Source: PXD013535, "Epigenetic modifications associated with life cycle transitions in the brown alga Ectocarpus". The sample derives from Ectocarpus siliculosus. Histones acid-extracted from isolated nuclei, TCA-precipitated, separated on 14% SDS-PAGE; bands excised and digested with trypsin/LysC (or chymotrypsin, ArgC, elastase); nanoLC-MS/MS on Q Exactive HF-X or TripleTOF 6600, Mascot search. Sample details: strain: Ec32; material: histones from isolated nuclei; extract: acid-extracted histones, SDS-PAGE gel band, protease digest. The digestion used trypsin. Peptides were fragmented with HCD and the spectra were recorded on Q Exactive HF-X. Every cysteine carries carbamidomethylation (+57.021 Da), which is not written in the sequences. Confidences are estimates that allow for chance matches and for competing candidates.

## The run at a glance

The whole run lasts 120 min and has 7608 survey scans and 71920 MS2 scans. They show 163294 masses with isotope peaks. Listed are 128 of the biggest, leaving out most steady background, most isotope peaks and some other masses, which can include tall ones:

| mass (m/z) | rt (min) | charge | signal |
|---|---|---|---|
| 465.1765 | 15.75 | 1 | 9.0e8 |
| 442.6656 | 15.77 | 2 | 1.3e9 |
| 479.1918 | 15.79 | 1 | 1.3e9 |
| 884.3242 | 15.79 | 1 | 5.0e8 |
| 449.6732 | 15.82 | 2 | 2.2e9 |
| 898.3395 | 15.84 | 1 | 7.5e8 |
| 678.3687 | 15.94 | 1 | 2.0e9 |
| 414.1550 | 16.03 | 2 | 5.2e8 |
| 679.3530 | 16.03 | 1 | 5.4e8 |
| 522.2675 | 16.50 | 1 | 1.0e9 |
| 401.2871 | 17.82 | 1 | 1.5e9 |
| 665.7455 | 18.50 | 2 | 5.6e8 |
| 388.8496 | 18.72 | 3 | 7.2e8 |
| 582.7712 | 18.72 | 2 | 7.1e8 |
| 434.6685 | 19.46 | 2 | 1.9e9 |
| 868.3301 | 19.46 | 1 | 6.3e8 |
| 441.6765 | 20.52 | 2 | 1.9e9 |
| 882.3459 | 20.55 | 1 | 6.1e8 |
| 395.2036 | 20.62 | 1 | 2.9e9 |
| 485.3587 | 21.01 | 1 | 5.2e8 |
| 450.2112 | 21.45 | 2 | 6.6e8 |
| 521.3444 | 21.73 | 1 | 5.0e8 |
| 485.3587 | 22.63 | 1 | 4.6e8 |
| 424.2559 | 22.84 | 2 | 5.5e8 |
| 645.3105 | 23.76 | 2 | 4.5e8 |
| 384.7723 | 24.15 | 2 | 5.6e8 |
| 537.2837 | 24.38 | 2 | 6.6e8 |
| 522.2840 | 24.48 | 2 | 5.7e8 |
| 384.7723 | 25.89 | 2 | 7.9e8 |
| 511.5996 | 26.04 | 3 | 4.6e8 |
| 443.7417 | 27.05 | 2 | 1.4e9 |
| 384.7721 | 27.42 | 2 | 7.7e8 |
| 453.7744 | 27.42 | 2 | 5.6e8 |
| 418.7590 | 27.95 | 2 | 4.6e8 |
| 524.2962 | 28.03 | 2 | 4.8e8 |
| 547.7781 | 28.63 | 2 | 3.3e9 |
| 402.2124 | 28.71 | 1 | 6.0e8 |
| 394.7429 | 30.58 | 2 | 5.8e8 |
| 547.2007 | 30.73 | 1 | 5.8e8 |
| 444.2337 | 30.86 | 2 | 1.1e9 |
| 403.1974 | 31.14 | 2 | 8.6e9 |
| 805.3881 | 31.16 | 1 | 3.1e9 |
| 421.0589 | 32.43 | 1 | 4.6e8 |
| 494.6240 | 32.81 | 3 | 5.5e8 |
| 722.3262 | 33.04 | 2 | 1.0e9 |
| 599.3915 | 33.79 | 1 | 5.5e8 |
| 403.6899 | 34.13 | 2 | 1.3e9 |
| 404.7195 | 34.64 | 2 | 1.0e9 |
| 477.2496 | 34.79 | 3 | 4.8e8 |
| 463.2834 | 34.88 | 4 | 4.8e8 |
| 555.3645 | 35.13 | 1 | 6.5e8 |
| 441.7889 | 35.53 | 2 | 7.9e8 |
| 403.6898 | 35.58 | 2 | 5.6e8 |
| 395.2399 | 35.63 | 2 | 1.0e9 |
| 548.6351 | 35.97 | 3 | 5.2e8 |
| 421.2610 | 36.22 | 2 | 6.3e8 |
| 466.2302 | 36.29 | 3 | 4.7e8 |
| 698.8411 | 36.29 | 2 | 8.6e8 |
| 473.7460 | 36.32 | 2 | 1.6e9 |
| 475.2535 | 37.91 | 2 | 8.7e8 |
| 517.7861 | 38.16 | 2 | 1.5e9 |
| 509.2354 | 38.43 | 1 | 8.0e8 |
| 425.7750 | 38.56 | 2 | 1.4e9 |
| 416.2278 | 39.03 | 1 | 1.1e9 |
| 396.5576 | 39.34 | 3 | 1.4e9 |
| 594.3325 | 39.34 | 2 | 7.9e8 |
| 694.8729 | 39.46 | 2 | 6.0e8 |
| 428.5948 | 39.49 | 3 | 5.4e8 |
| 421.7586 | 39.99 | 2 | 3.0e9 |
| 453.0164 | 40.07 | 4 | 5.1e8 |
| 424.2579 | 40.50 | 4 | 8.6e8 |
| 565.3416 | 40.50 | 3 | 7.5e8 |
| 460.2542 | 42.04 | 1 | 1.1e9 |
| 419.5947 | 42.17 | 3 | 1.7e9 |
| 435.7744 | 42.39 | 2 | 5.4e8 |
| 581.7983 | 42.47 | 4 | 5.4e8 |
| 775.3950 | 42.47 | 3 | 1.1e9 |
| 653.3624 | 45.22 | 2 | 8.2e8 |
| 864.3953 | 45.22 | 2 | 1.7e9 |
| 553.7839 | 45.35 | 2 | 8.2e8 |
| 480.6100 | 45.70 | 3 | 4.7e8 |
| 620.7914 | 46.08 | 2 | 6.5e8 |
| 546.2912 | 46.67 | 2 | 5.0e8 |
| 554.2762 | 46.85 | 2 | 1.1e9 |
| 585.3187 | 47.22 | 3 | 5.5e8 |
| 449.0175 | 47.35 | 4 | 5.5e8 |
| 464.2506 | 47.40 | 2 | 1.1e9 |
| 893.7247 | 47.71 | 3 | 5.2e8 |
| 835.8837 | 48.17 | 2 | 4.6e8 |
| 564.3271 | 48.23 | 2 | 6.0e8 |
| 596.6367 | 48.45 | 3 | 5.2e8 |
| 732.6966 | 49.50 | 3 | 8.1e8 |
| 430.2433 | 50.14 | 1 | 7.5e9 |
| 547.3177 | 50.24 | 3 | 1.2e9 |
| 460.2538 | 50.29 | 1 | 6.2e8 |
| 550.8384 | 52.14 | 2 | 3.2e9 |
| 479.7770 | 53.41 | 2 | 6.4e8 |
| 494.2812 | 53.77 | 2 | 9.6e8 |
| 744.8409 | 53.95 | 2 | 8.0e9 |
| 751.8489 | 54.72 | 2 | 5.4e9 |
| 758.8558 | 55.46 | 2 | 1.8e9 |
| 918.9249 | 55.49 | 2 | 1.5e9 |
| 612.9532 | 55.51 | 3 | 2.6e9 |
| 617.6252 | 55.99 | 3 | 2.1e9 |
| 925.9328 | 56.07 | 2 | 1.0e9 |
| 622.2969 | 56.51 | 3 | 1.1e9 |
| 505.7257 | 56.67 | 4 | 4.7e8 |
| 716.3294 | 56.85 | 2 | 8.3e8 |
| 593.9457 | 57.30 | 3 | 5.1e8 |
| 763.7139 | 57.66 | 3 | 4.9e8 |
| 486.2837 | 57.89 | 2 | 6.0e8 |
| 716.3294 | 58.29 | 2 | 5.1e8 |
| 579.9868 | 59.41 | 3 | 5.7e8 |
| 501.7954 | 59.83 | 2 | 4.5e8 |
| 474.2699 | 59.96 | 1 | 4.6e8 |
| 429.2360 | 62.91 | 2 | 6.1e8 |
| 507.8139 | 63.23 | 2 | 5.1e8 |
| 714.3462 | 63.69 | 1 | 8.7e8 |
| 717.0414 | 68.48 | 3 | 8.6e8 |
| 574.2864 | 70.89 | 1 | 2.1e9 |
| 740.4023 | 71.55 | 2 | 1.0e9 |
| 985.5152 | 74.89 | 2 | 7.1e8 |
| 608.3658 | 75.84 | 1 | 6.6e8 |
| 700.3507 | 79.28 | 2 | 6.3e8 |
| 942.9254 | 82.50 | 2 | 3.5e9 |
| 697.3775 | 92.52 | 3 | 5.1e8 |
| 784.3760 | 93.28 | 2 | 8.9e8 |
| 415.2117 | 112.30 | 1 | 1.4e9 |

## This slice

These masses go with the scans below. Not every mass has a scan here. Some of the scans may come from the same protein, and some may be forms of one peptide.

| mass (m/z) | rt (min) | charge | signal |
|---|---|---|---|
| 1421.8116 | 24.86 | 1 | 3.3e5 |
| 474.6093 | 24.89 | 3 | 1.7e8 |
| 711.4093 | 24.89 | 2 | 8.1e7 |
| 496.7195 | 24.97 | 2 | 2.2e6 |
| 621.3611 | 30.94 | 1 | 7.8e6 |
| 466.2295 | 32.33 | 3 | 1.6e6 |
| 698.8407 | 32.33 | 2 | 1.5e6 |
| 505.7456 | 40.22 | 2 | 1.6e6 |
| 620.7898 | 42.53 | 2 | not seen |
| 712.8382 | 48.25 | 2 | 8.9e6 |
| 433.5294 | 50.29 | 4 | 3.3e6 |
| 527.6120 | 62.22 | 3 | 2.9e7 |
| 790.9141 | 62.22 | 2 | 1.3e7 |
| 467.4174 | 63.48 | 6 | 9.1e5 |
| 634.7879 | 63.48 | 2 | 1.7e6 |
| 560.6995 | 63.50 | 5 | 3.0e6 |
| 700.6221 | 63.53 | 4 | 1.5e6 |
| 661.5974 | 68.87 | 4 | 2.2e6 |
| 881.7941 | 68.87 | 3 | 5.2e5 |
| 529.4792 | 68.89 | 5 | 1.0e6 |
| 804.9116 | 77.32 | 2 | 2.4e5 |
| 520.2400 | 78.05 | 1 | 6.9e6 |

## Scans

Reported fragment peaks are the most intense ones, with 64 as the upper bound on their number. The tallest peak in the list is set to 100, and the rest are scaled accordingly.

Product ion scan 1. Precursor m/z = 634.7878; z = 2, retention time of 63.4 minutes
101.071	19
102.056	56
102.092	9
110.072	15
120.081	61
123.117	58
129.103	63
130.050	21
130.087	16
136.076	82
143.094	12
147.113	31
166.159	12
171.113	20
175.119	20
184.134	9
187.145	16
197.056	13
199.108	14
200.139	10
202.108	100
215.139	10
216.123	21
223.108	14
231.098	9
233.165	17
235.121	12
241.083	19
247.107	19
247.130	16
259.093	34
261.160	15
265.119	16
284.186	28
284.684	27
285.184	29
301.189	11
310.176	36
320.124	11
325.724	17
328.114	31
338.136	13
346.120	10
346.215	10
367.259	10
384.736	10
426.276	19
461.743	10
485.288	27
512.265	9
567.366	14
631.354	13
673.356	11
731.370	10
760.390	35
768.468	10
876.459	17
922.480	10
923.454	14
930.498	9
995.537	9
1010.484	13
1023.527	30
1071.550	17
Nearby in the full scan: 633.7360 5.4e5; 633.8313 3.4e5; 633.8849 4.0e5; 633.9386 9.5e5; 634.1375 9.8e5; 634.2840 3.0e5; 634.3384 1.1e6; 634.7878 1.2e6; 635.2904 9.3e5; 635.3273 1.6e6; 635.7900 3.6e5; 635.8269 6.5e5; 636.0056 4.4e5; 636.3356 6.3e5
Identified fragments: 102.056 -> a(1); 129.103 -> y(1)-H2O; 130.050 -> b(1); 130.087 -> y(1)-NH3; 136.076 -> Y immonium; 147.113 -> y(1); 231.098 -> a(2); 241.083 -> b(2)-H2O; 259.093 -> b(2); 310.176 -> y(2); 320.124 -> internal SYS-H2O; 328.114 -> b(3)-H2O; 338.136 -> internal SYS; 673.356 -> y(5); 760.390 -> y(6); 923.454 -> y(7); 1010.484 -> y(8)
Peptide call: (+27.99)-TESYSSYIYK
Confidence in the match: 0.90
Could also be: none close
From: Histone H2B (Esi_0037_0094, D7FWI8)

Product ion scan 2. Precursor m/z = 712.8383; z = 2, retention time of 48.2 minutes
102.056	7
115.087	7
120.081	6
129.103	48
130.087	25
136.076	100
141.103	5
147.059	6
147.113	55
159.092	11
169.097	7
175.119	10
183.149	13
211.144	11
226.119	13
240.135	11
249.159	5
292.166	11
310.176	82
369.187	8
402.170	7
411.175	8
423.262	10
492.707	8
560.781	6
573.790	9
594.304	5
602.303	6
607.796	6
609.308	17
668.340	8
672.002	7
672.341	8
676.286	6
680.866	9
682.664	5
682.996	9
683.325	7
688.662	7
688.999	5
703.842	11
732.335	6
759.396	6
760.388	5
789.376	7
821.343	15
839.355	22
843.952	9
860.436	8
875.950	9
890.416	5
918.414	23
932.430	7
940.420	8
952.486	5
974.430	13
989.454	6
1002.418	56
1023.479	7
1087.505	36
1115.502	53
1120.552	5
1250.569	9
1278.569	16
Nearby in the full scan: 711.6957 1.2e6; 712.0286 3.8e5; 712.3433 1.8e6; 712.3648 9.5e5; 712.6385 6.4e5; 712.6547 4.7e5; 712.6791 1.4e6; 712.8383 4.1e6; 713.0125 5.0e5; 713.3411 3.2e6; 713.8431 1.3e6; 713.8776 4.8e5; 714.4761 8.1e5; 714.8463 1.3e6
Identified fragments: 102.056 -> E immonium; 129.103 -> y(1)-H2O; 130.087 -> y(1)-NH3; 136.076 -> Y immonium; 147.113 -> y(1); 292.166 -> y(2)-H2O; 310.176 -> y(2); 411.175 -> b(7)-H2O²⁺; 423.262 -> y(3); 492.707 -> b(8)-H2O²⁺; 760.388 -> y(6); 821.343 -> b(7)-H2O; 839.355 -> b(7); 1002.418 -> b(8); 1087.505 -> a(9); 1115.502 -> b(9); 1250.569 -> a(10); 1278.569 -> b(10)
Peptide call: (+27.99)-RTESYSSYIYK
Confidence in the match: 0.30
Could also be: none of these, probability 0.70
From: Histone H2B (Esi_0037_0094, D7FWI8), if the peptide is right

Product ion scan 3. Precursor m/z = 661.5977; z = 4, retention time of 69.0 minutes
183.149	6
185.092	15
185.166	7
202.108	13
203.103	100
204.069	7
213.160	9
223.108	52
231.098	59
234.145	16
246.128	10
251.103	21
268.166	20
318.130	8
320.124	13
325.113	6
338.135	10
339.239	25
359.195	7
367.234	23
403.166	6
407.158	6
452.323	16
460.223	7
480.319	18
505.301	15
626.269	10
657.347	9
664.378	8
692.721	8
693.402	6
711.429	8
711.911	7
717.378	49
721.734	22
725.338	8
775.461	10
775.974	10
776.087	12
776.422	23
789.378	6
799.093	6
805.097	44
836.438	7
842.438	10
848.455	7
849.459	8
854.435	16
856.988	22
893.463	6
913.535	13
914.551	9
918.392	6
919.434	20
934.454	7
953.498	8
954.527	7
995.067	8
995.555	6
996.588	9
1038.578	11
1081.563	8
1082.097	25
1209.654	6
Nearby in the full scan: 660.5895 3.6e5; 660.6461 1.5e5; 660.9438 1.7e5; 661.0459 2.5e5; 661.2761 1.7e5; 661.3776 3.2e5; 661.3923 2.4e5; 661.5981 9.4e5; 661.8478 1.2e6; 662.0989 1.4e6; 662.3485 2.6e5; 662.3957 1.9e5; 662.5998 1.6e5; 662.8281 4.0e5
Identified fragments: 185.166 -> internal VL-CO; 203.103 -> a(2); 213.160 -> internal VL; 223.108 -> internal SY-CO; 231.098 -> b(2); 234.145 -> y(2); 251.103 -> internal SY; 318.130 -> b(3); 320.124 -> internal SYS-H2O; 338.135 -> internal SYS; 359.195 -> y(7)²⁺; 505.301 -> y(5); 657.347 -> precursor-NH3⁴⁺; 692.721 -> y(18)³⁺; 717.378 -> y(7); 721.734 -> y(19)³⁺; 775.461 -> y(14)²⁺; 776.087 -> y(20)³⁺; 776.422 -> y(20)³⁺ isotope; 805.097 -> y(21)³⁺; 854.435 -> y(8); 856.988 -> y(15)²⁺; 913.535 -> y(16)²⁺; 953.498 -> y(9); 995.067 -> y(17)²⁺; 1038.578 -> y(18)²⁺; 1081.563 -> y(10); 1082.097 -> y(19)²⁺; 1209.654 -> y(11)
Peptide call: TESYSSYIYKVLKQVHPDTGISK
Confidence in the match: 0.99
Could also be: none close
From: Histone H2B (Esi_0037_0094, D7FWI8)

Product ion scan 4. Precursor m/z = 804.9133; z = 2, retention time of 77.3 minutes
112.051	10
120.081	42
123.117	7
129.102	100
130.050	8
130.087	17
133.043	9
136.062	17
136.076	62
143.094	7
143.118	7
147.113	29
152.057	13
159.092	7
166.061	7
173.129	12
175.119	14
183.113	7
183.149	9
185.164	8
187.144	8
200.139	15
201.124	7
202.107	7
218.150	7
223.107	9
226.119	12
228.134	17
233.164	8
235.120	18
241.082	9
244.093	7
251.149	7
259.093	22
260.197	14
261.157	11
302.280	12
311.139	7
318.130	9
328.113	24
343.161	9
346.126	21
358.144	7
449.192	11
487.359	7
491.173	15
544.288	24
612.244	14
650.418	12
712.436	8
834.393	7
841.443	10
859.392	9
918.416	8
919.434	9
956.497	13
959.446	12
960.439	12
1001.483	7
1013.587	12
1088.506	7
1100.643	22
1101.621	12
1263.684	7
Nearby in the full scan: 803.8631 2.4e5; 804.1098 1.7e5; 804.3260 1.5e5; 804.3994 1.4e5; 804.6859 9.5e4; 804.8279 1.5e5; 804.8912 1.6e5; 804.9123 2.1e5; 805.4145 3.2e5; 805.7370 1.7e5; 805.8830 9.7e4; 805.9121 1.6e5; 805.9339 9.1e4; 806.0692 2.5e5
Compared with scan 1, the neutral mass is about 340.25 Da heavier. Recurring here: that scan's b(1), b(2) and y(1). Moved by the same mass: scan 1's y(2) to 650.418 (y(5) here), y(5) to 1013.587 (y(8) here), y(6) to 1100.643 (y(9) here), y(7) to 1263.684 (y(10) here).
Identified fragments: 129.102 -> y(1)-H2O; 130.050 -> b(1); 130.087 -> y(1)-NH3; 136.076 -> Y immonium; 147.113 -> y(1); 241.082 -> b(2)-H2O; 259.093 -> b(2); 260.197 -> y(2); 318.130 -> a(3); 328.113 -> b(3)-H2O; 346.126 -> b(3); 487.359 -> y(4); 491.173 -> b(4)-H2O; 650.418 -> y(5); 1013.587 -> y(8); 1100.643 -> y(9); 1263.684 -> y(10)
Peptide call: (+27.99)-TESYSSYIYKVLK
Confidence in the match: 0.90
Could also be: none close
From: Histone H2B (Esi_0037_0094, D7FWI8)

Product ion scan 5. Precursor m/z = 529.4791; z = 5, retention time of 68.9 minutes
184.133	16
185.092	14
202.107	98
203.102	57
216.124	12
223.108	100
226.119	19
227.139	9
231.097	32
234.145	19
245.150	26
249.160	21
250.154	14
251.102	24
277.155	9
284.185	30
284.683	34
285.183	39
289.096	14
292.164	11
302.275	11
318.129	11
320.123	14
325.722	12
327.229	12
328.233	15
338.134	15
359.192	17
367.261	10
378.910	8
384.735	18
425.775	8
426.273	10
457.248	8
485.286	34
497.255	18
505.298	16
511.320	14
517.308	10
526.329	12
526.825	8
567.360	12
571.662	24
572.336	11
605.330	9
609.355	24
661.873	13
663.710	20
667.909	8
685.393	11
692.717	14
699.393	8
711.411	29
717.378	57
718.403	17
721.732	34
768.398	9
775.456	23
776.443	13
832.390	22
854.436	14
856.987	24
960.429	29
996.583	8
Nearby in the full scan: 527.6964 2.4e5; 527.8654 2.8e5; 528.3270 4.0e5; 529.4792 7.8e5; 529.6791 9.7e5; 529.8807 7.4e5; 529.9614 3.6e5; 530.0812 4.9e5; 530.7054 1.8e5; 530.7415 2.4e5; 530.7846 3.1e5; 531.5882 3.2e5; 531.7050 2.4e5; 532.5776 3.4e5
The same neutral mass as scan 3, at another charge and at about the same time. Shared peaks include scan 3's y(5), y(7), y(7)²⁺, y(8), y(14)²⁺, y(15)²⁺, y(18)³⁺ and y(19)³⁺.
Identified fragments: 203.102 -> a(2); 231.097 -> b(2); 234.145 -> y(2); 318.129 -> b(3); 320.123 -> internal SYS-H2O; 338.134 -> internal SYS; 359.192 -> y(7)²⁺; 505.298 -> y(5); 517.308 -> y(14)³⁺; 571.662 -> y(15)³⁺; 605.330 -> y(11)²⁺; 609.355 -> y(16)³⁺; 661.873 -> y(12)²⁺; 663.710 -> y(17)³⁺; 692.717 -> y(18)³⁺; 711.411 -> y(13)²⁺; 717.378 -> y(7); 721.732 -> y(19)³⁺; 775.456 -> y(14)²⁺; 854.436 -> y(8); 856.987 -> y(15)²⁺
Peptide call: TESYSSYIYKVLKQVHPDTGISK
Confidence in the match: 0.99
Could also be: none close
From: Histone H2B (Esi_0037_0094, D7FWI8)

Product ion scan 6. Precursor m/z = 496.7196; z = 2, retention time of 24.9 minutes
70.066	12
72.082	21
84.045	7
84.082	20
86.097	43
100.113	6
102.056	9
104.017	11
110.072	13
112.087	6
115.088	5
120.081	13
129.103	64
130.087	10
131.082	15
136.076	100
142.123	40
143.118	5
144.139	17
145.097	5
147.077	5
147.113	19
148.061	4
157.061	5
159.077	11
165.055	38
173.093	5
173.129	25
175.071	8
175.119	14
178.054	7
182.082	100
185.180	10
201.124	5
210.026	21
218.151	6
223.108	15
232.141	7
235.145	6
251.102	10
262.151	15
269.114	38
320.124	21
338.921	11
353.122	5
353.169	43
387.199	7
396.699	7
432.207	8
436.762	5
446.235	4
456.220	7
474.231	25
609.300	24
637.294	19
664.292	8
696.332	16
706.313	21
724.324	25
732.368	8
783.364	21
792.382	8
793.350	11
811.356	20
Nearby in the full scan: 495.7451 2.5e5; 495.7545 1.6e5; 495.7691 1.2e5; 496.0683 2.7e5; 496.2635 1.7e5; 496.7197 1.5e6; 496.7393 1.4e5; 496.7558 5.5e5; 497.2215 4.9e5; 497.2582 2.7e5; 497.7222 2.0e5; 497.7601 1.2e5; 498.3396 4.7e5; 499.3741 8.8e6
Identified fragments: 84.045 -> E-H2O immonium; 102.056 -> E immonium; 112.087 -> R-NH3 immonium; 136.076 -> Y immonium; 182.082 -> y(1); 251.102 -> y(2)-H2O; 269.114 -> y(2); 387.199 -> b(3); 446.235 -> a(4); 456.220 -> b(4)-H2O; 474.231 -> b(4); 609.300 -> a(5); 637.294 -> b(5); 696.332 -> a(6); 706.313 -> b(6)-H2O; 724.324 -> b(6); 783.364 -> a(7); 793.350 -> b(7)-H2O; 811.356 -> b(7)
Peptide call: RTESYSSY
Confidence in the match: 0.98
Could also be: none close
From: Histone H2B (Esi_0037_0094, D7FWI8)

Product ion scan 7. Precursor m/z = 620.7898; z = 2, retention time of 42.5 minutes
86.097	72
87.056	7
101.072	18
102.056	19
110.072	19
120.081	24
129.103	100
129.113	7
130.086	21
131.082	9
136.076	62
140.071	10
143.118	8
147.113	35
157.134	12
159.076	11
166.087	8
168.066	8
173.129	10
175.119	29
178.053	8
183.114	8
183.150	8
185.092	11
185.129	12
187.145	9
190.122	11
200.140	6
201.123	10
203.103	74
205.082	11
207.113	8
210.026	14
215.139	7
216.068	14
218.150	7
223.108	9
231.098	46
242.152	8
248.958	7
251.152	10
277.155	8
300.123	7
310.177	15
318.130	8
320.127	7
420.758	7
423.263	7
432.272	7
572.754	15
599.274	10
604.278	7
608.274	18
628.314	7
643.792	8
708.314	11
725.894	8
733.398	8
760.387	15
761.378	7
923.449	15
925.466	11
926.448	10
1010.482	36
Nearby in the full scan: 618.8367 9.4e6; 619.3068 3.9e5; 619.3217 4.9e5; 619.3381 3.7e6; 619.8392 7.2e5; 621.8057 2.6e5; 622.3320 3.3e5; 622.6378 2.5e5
Compared with scan 1, the neutral mass is about 28.00 Da lighter. The peaks in common include scan 1's y(1), y(2), y(6), y(7) and y(8). Shifted by that mass: that scan's b(2) to 231.098.
Identified fragments: 86.097 -> L/I immonium; 102.056 -> E immonium; 129.103 -> y(1)-H2O; 130.086 -> y(1)-NH3; 136.076 -> Y immonium; 147.113 -> y(1); 203.103 -> a(2); 231.098 -> b(2); 300.123 -> b(3)-H2O; 310.177 -> y(2); 318.130 -> b(3); 423.263 -> y(3); 760.387 -> y(6); 923.449 -> y(7); 1010.482 -> y(8)
Peptide call: TESYSSYIYK
Confidence in the match: 0.99
Could also be: none close
From: Histone H2B (Esi_0037_0094, D7FWI8)

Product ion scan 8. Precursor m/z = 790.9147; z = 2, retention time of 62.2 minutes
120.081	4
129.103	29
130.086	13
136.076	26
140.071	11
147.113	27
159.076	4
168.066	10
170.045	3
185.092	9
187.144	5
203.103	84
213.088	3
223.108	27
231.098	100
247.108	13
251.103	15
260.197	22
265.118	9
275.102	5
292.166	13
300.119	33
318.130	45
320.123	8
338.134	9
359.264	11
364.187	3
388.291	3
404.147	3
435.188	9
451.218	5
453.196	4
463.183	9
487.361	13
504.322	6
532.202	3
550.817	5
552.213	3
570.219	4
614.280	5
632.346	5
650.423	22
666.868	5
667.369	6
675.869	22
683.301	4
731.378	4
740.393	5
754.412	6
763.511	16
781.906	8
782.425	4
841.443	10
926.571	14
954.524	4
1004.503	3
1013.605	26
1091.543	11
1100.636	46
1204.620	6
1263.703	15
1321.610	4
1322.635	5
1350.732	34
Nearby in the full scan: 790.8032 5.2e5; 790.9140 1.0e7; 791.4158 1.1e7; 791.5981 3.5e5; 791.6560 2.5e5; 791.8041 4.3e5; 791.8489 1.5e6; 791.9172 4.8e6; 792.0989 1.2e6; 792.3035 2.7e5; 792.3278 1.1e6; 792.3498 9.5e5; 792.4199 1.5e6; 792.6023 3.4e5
Against scan 4, this peptide measures about 28.00 Da lighter. Shared peaks include that scan's y(1), y(2), y(4), y(5), y(8), y(9) and y(10). Moved by the same mass: that scan's b(2) to 231.098, b(3) to 318.130.
Identified fragments: 129.103 -> y(1)-H2O; 130.086 -> y(1)-NH3; 136.076 -> Y immonium; 147.113 -> y(1); 203.103 -> a(2); 213.088 -> b(2)-H2O; 223.108 -> internal SY-CO; 231.098 -> b(2); 251.103 -> internal SY; 260.197 -> y(2); 292.166 -> internal YK; 300.119 -> b(3)-H2O; 318.130 -> b(3); 320.123 -> internal SYS-H2O; 338.134 -> internal SYS; 359.264 -> y(3); 364.187 -> internal SYI; 451.218 -> internal SSYI; 463.183 -> b(4)-H2O; 487.361 -> y(4); 504.322 -> internal IYKV; 550.817 -> y(9)²⁺; 650.423 -> y(5); 666.868 -> y(11)-H2O²⁺; 667.369 -> y(11)-H2O²⁺ isotope; 675.869 -> y(11)²⁺; 731.378 -> y(12)-H2O²⁺; 740.393 -> y(12)²⁺; 763.511 -> y(6); 781.906 -> precursor-H2O²⁺; 926.571 -> y(7); 1013.605 -> y(8); 1100.636 -> y(9); 1263.703 -> y(10); 1350.732 -> y(11)
Peptide call: TESYSSYIYKVLK
Confidence in the match: 0.99
Could also be: none close
From: Histone H2B (Esi_0037_0094, D7FWI8)

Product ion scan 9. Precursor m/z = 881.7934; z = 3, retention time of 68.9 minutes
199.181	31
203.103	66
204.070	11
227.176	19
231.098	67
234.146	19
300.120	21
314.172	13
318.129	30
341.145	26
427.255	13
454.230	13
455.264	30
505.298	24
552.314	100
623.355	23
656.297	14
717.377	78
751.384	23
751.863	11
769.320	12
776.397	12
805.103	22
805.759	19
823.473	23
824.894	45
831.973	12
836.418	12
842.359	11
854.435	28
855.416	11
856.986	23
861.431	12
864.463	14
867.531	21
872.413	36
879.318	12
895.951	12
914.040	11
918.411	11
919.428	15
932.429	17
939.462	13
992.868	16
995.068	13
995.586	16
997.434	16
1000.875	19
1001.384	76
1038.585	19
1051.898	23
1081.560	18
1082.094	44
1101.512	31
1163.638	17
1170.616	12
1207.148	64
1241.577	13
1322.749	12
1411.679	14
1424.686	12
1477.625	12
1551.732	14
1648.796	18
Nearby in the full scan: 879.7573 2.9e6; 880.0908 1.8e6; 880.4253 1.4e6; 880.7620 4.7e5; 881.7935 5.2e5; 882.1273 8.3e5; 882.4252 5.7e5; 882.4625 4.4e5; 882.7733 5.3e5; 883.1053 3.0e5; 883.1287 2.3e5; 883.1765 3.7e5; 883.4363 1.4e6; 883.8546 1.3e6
Same neutral mass as scan 5, in a different charge state and at about the same time. Recurring here: scan 5's b(2), b(3), y(2), y(5), y(7), y(8) and y(15)²⁺.
Identified fragments: 203.103 -> a(2); 231.098 -> b(2); 234.146 -> y(2); 300.120 -> b(3)-H2O; 318.129 -> b(3); 505.298 -> y(5); 717.377 -> y(7); 805.103 -> y(21)³⁺; 836.418 -> y(8)-H2O; 854.435 -> y(8); 856.986 -> y(15)²⁺; 995.068 -> y(17)²⁺; 1038.585 -> y(18)²⁺; 1081.560 -> y(10); 1082.094 -> y(19)²⁺; 1163.638 -> y(20)²⁺; 1207.148 -> y(21)²⁺; 1322.749 -> y(12)
Peptide call: TESYSSYIYKVLKQVHPDTGISK
Confidence in the match: 0.99
Could also be: none close
From: Histone H2B (Esi_0037_0094, D7FWI8)

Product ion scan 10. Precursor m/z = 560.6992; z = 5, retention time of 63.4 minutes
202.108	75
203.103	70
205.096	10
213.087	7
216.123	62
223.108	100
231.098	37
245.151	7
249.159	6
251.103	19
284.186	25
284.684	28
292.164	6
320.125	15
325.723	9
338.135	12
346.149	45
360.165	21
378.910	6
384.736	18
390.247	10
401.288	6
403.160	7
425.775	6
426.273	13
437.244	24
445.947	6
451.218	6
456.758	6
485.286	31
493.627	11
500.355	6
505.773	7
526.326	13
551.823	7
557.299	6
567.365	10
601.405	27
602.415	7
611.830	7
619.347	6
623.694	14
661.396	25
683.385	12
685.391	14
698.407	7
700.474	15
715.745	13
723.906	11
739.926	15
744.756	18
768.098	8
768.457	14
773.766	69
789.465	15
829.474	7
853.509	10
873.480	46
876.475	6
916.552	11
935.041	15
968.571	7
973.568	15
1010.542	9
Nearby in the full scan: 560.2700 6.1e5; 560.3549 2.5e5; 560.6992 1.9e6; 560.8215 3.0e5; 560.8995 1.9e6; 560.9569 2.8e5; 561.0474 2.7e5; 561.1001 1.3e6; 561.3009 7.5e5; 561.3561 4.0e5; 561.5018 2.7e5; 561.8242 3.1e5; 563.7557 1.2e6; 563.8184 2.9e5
Against scan 3, this peptide measures about 156.10 Da heavier. The peaks in common include that scan's b(2). Shifted by that mass, divided by the ion's charge: scan 3's y(2) to 390.247 (y(3) here), y(5) to 661.396 (y(6) here), y(7) to 873.480 (y(8) here), y(7)²⁺ to 437.244 (y(8)²⁺ here), y(8) to 1010.542 (y(9) here).
Identified fragments: 203.103 -> a(2); 213.087 -> b(2)-H2O; 231.098 -> b(2); 320.125 -> internal SYS-H2O; 338.135 -> internal SYS; 390.247 -> y(3); 437.244 -> y(8)²⁺; 451.218 -> internal SSYI; 505.773 -> y(9)²⁺; 557.299 -> precursor-NH3⁵⁺; 623.694 -> y(16)³⁺; 661.396 -> y(6); 683.385 -> y(12)²⁺; 715.745 -> y(18)³⁺; 739.926 -> y(13)²⁺; 744.756 -> y(19)³⁺; 773.766 -> y(20)³⁺; 789.465 -> y(14)²⁺; 853.509 -> y(15)²⁺; 873.480 -> y(8); 935.041 -> y(16)²⁺; 1010.542 -> y(9)
Peptide call: TESYSSYIYKVLKQVHPDTGISKR
Confidence in the match: 0.99
Could also be: none close
From: Histone H2B (Esi_0037_0094, D7FWI8)
Further peaks fit a co-eluting peptide: FGSEVTVLIR (2+), giving 205.096 -> b(2); 401.288 -> y(3); 500.355 -> y(4); 601.405 -> y(5); 700.474 -> y(6); 916.552 -> y(8); 973.568 -> y(9)

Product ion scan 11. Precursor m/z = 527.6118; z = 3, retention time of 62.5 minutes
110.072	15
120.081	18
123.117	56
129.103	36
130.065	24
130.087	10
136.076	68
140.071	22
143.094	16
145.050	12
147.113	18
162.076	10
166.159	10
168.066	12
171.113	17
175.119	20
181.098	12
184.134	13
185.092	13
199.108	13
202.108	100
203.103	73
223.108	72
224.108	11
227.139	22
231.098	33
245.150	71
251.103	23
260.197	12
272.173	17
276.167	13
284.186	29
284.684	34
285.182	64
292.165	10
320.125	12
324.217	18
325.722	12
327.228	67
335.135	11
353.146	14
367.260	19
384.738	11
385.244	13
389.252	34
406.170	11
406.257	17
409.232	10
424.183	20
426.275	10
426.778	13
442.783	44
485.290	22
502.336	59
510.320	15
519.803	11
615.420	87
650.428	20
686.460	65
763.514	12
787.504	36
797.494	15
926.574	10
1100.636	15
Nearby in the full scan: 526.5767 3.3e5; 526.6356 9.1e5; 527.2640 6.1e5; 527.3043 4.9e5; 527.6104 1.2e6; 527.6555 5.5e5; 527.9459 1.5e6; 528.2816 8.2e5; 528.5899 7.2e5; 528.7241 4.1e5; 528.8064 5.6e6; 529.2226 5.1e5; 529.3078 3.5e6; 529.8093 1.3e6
Same neutral mass as scan 8, at another charge and at about the same time. Shared peaks include scan 8's b(2), y(1), y(2), y(5), y(6), y(7) and y(9).
Identified fragments: 129.103 -> y(1)-H2O; 130.087 -> y(1)-NH3; 136.076 -> Y immonium; 147.113 -> y(1); 203.103 -> a(2); 231.098 -> b(2); 260.197 -> y(2); 650.428 -> y(5); 763.514 -> y(6); 926.574 -> y(7); 1100.636 -> y(9)
Peptide call: TESYSSYIYKVLK
Confidence in the match: 0.99
Could also be: none close
From: Histone H2B (Esi_0037_0094, D7FWI8)

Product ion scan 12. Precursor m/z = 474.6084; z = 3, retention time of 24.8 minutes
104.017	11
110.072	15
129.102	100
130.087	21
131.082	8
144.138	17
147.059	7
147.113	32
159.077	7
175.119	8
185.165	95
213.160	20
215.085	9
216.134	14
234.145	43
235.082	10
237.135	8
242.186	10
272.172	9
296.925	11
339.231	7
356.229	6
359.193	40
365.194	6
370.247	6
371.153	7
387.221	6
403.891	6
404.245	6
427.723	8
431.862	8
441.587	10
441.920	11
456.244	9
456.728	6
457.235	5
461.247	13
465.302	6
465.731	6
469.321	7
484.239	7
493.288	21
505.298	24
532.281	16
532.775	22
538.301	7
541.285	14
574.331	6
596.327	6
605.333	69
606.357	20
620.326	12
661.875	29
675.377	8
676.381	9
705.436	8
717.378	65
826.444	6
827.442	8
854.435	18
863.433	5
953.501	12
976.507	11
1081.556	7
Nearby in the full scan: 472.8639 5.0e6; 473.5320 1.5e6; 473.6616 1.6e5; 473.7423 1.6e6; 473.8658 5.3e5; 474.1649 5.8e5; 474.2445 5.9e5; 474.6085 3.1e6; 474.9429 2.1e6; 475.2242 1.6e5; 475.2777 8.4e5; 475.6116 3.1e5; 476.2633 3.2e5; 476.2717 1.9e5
Compared with scan 9, this peptide measures about 1221.55 Da lighter. The peaks in common include that scan's y(2), y(5), y(7), y(8) and y(10).
Identified fragments: 110.072 -> H immonium; 129.102 -> y(1)-H2O; 130.087 -> y(1)-NH3; 131.082 -> internal TG-CO; 147.113 -> y(1); 159.077 -> internal TG; 185.165 -> a(2); 213.160 -> b(2); 216.134 -> y(2)-H2O; 234.145 -> y(2); 237.135 -> internal VH; 242.186 -> internal LK; 356.229 -> internal KQV; 359.193 -> y(7)²⁺; 365.194 -> internal QVH; 370.247 -> internal LKQ; 371.153 -> internal PDTG; 387.221 -> y(4)-NH3; 403.891 -> y(11)³⁺; 427.723 -> y(8)²⁺; 441.587 -> y(12)³⁺; 441.920 -> y(12)³⁺ isotope; 484.239 -> internal PDTGI; 493.288 -> internal KQVH; 505.298 -> y(5); 532.281 -> y(10)-H2O²⁺; 532.775 -> y(10)-NH3²⁺; 538.301 -> b(10)²⁺; 541.285 -> y(10)²⁺; 596.327 -> y(11)-H2O²⁺; 605.333 -> y(11)²⁺; 620.326 -> y(6); 661.875 -> y(12)²⁺; 705.436 -> b(6); 717.378 -> y(7); 854.435 -> y(8); 953.501 -> y(9); 1081.556 -> y(10)
Peptide call: VLKQVHPDTGISK
Confidence in the match: 0.99
Could also be: none close
From: Histone H2B (Esi_0037_0094, D7FWI8)

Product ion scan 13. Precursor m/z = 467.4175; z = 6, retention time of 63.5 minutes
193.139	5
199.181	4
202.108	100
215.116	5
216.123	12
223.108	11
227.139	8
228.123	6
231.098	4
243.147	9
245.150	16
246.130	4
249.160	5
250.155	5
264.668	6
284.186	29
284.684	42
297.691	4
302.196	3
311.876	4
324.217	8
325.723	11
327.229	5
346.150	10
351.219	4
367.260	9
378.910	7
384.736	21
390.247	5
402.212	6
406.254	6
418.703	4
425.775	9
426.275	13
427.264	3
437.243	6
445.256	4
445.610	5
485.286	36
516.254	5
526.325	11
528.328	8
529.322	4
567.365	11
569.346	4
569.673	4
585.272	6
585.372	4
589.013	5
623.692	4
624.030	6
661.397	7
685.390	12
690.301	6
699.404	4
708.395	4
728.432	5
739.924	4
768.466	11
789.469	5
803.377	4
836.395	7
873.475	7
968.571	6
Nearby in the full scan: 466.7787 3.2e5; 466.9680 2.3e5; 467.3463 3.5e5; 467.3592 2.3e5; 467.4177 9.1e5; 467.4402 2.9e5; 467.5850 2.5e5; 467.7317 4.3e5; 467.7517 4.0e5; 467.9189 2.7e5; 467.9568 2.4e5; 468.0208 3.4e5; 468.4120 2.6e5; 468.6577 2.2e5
The same neutral mass as scan 10, in a different charge state and at about the same time. Shared peaks include scan 10's b(2), y(3), y(6), y(8), y(8)²⁺, y(13)²⁺, y(14)²⁺ and y(16)³⁺.
Identified fragments: 231.098 -> b(2); 390.247 -> y(3); 437.243 -> y(8)²⁺; 569.346 -> y(15)³⁺; 623.692 -> y(16)³⁺; 624.030 -> y(16)³⁺ isotope; 661.397 -> y(6); 739.924 -> y(13)²⁺; 789.469 -> y(14)²⁺; 873.475 -> y(8)
Peptide call: TESYSSYIYKVLKQVHPDTGISKR
Confidence in the match: 0.90
Could also be: none close
From: Histone H2B (Esi_0037_0094, D7FWI8)

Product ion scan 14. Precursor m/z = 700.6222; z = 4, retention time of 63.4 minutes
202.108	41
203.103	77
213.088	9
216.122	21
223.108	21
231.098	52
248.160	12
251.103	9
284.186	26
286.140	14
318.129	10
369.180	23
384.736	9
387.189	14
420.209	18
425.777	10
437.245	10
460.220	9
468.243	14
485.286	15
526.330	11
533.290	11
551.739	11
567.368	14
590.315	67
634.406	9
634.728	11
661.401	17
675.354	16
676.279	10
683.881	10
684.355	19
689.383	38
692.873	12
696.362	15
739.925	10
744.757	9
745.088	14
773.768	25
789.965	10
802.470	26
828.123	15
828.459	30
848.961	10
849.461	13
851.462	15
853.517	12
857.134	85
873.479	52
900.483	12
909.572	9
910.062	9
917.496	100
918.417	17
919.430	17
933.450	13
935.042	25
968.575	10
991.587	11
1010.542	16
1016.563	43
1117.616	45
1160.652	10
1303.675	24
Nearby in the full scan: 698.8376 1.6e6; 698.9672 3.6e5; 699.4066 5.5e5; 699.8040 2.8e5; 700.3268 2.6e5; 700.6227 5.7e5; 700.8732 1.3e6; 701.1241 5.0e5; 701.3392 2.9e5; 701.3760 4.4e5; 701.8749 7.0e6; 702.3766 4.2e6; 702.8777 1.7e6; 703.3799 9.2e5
The same neutral mass as scan 10, in a different charge state and at about the same time. Recurring here: scan 10's y(8), y(8)²⁺, y(9), y(13)²⁺, y(15)²⁺, y(16)²⁺, y(19)³⁺ and y(20)³⁺.
Identified fragments: 203.103 -> a(2); 213.088 -> b(2)-H2O; 231.098 -> b(2); 318.129 -> b(3); 387.189 -> internal DTGI; 437.245 -> y(8)²⁺; 661.401 -> y(6); 675.354 -> b(17)³⁺; 696.362 -> precursor-NH3⁴⁺; 739.925 -> y(13)²⁺; 744.757 -> y(19)³⁺; 745.088 -> y(19)³⁺ isotope; 773.768 -> y(20)³⁺; 828.123 -> y(21)³⁺; 828.459 -> y(21)³⁺ isotope; 853.517 -> y(15)²⁺; 857.134 -> y(22)³⁺; 873.479 -> y(8); 935.042 -> y(16)²⁺; 991.587 -> y(17)²⁺; 1010.542 -> y(9)
Peptide call: TESYSSYIYKVLKQVHPDTGISKR
Confidence in the match: 0.99
Could also be: none close
From: Histone H2B (Esi_0037_0094, D7FWI8)

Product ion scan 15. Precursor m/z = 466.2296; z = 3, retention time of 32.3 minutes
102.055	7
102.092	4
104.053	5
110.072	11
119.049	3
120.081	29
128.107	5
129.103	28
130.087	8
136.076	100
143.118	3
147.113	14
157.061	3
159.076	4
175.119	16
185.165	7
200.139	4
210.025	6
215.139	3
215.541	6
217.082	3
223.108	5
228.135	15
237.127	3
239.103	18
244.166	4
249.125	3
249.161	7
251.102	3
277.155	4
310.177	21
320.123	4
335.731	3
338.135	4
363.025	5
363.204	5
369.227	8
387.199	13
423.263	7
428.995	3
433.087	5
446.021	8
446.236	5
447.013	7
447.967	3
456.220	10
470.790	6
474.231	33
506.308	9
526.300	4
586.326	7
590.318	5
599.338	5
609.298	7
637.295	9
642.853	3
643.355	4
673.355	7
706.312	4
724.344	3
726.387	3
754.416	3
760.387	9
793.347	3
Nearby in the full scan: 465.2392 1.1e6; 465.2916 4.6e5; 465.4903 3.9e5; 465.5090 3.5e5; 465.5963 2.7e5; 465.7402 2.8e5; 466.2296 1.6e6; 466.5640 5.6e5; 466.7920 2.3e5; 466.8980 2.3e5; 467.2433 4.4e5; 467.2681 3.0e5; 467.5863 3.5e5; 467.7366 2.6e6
Compared with scan 7, this peptide measures about 156.10 Da heavier. Recurring here: scan 7's y(1), y(2), y(3) and y(6). Shifted by that mass: that scan's b(2) to 387.199 (b(3) here), b(3) to 474.231 (b(4) here).
Identified fragments: 102.055 -> E immonium; 129.103 -> y(1)-H2O; 130.087 -> y(1)-NH3; 136.076 -> Y immonium; 147.113 -> y(1); 217.082 -> internal ES; 223.108 -> internal SY-CO; 249.161 -> internal YI-CO; 251.102 -> internal SY; 277.155 -> internal YI; 310.177 -> y(2); 320.123 -> internal SYS-H2O; 338.135 -> internal SYS; 387.199 -> b(3); 423.263 -> y(3); 446.236 -> a(4); 456.220 -> b(4)-H2O; 474.231 -> b(4); 586.326 -> y(4); 609.298 -> a(5); 637.295 -> b(5); 673.355 -> y(5); 706.312 -> b(6)-H2O; 760.387 -> y(6); 793.347 -> b(7)-H2O
Peptide call: RTESYSSYIYK
Confidence in the match: 0.99
Could also be: none close
From: Histone H2B (Esi_0037_0094, D7FWI8)

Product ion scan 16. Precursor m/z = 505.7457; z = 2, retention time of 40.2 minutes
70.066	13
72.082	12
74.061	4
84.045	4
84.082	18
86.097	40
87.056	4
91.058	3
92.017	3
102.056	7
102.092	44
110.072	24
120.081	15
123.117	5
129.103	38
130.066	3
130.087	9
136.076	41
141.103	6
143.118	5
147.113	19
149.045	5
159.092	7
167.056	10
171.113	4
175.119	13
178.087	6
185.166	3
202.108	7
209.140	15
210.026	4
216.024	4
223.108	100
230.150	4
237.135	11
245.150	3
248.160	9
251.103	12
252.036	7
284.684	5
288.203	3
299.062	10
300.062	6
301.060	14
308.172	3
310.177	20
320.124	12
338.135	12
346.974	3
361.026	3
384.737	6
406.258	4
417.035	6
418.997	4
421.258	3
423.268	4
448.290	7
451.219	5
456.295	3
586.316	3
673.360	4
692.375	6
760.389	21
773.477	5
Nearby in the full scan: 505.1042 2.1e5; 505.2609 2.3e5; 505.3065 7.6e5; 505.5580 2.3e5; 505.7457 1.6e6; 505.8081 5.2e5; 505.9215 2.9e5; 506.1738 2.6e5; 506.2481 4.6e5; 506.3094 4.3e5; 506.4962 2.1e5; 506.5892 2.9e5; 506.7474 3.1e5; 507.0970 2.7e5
Compared with scan 7, this peptide measures about 230.09 Da lighter. The peaks in common include scan 7's y(1), y(2) and y(6).
Identified fragments: 84.082 -> K-NH3 immonium; 86.097 -> L/I immonium; 129.103 -> y(1)-H2O; 130.087 -> y(1)-NH3; 136.076 -> Y immonium; 147.113 -> y(1); 223.108 -> a(2); 251.103 -> b(2); 310.177 -> y(2); 320.124 -> b(3)-H2O; 338.135 -> b(3); 451.219 -> internal SSYI; 673.360 -> y(5); 760.389 -> y(6)
Peptide call: SYSSYIYK
Confidence in the match: 0.99
Could also be: none close
From: Histone H2B (Esi_0037_0094, D7FWI8)

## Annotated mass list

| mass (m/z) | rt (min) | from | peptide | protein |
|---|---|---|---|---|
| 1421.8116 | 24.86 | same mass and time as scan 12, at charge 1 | VLKQVHPDTGISK | Histone H2B (D7FWI8) |
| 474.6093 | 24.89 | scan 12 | VLKQVHPDTGISK | Histone H2B (D7FWI8) |
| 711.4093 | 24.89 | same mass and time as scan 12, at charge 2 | VLKQVHPDTGISK | Histone H2B (D7FWI8) |
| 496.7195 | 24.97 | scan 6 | RTESYSSY | Histone H2B (D7FWI8) |
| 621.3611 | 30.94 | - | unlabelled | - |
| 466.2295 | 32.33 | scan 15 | RTESYSSYIYK | Histone H2B (D7FWI8) |
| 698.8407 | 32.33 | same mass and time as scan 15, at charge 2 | RTESYSSYIYK | Histone H2B (D7FWI8) |
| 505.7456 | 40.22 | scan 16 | SYSSYIYK | Histone H2B (D7FWI8) |
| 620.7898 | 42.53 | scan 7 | TESYSSYIYK | Histone H2B (D7FWI8) |
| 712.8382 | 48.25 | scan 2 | (+27.99)-RTESYSSYIYK (only a guess) | Histone H2B (D7FWI8), if the peptide is right |
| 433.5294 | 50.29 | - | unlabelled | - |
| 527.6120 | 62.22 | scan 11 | TESYSSYIYKVLK | Histone H2B (D7FWI8) |
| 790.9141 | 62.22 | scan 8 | TESYSSYIYKVLK | Histone H2B (D7FWI8) |
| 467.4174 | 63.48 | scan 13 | TESYSSYIYKVLKQVHPDTGISKR | Histone H2B (D7FWI8) |
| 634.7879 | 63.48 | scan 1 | (+27.99)-TESYSSYIYK | Histone H2B (D7FWI8) |
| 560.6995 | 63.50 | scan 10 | TESYSSYIYKVLKQVHPDTGISKR | Histone H2B (D7FWI8) |
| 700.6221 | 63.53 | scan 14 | TESYSSYIYKVLKQVHPDTGISKR | Histone H2B (D7FWI8) |
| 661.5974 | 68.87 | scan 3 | TESYSSYIYKVLKQVHPDTGISK | Histone H2B (D7FWI8) |
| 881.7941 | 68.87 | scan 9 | TESYSSYIYKVLKQVHPDTGISK | Histone H2B (D7FWI8) |
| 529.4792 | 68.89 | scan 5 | TESYSSYIYKVLKQVHPDTGISK | Histone H2B (D7FWI8) |
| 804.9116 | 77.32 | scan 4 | (+27.99)-TESYSSYIYKVLK | Histone H2B (D7FWI8) |
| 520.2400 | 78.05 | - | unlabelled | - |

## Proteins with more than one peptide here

- Scans 1, 3, 4, 5, 6, 7, 8, 9, 10, 11, 12, 13, 14, 15 and 16: 8 peptides of Histone H2B (Esi_0037_0094, D7FWI8). These scans cover residues 25-49 of its 116 residues. Scan 2 may belong here too.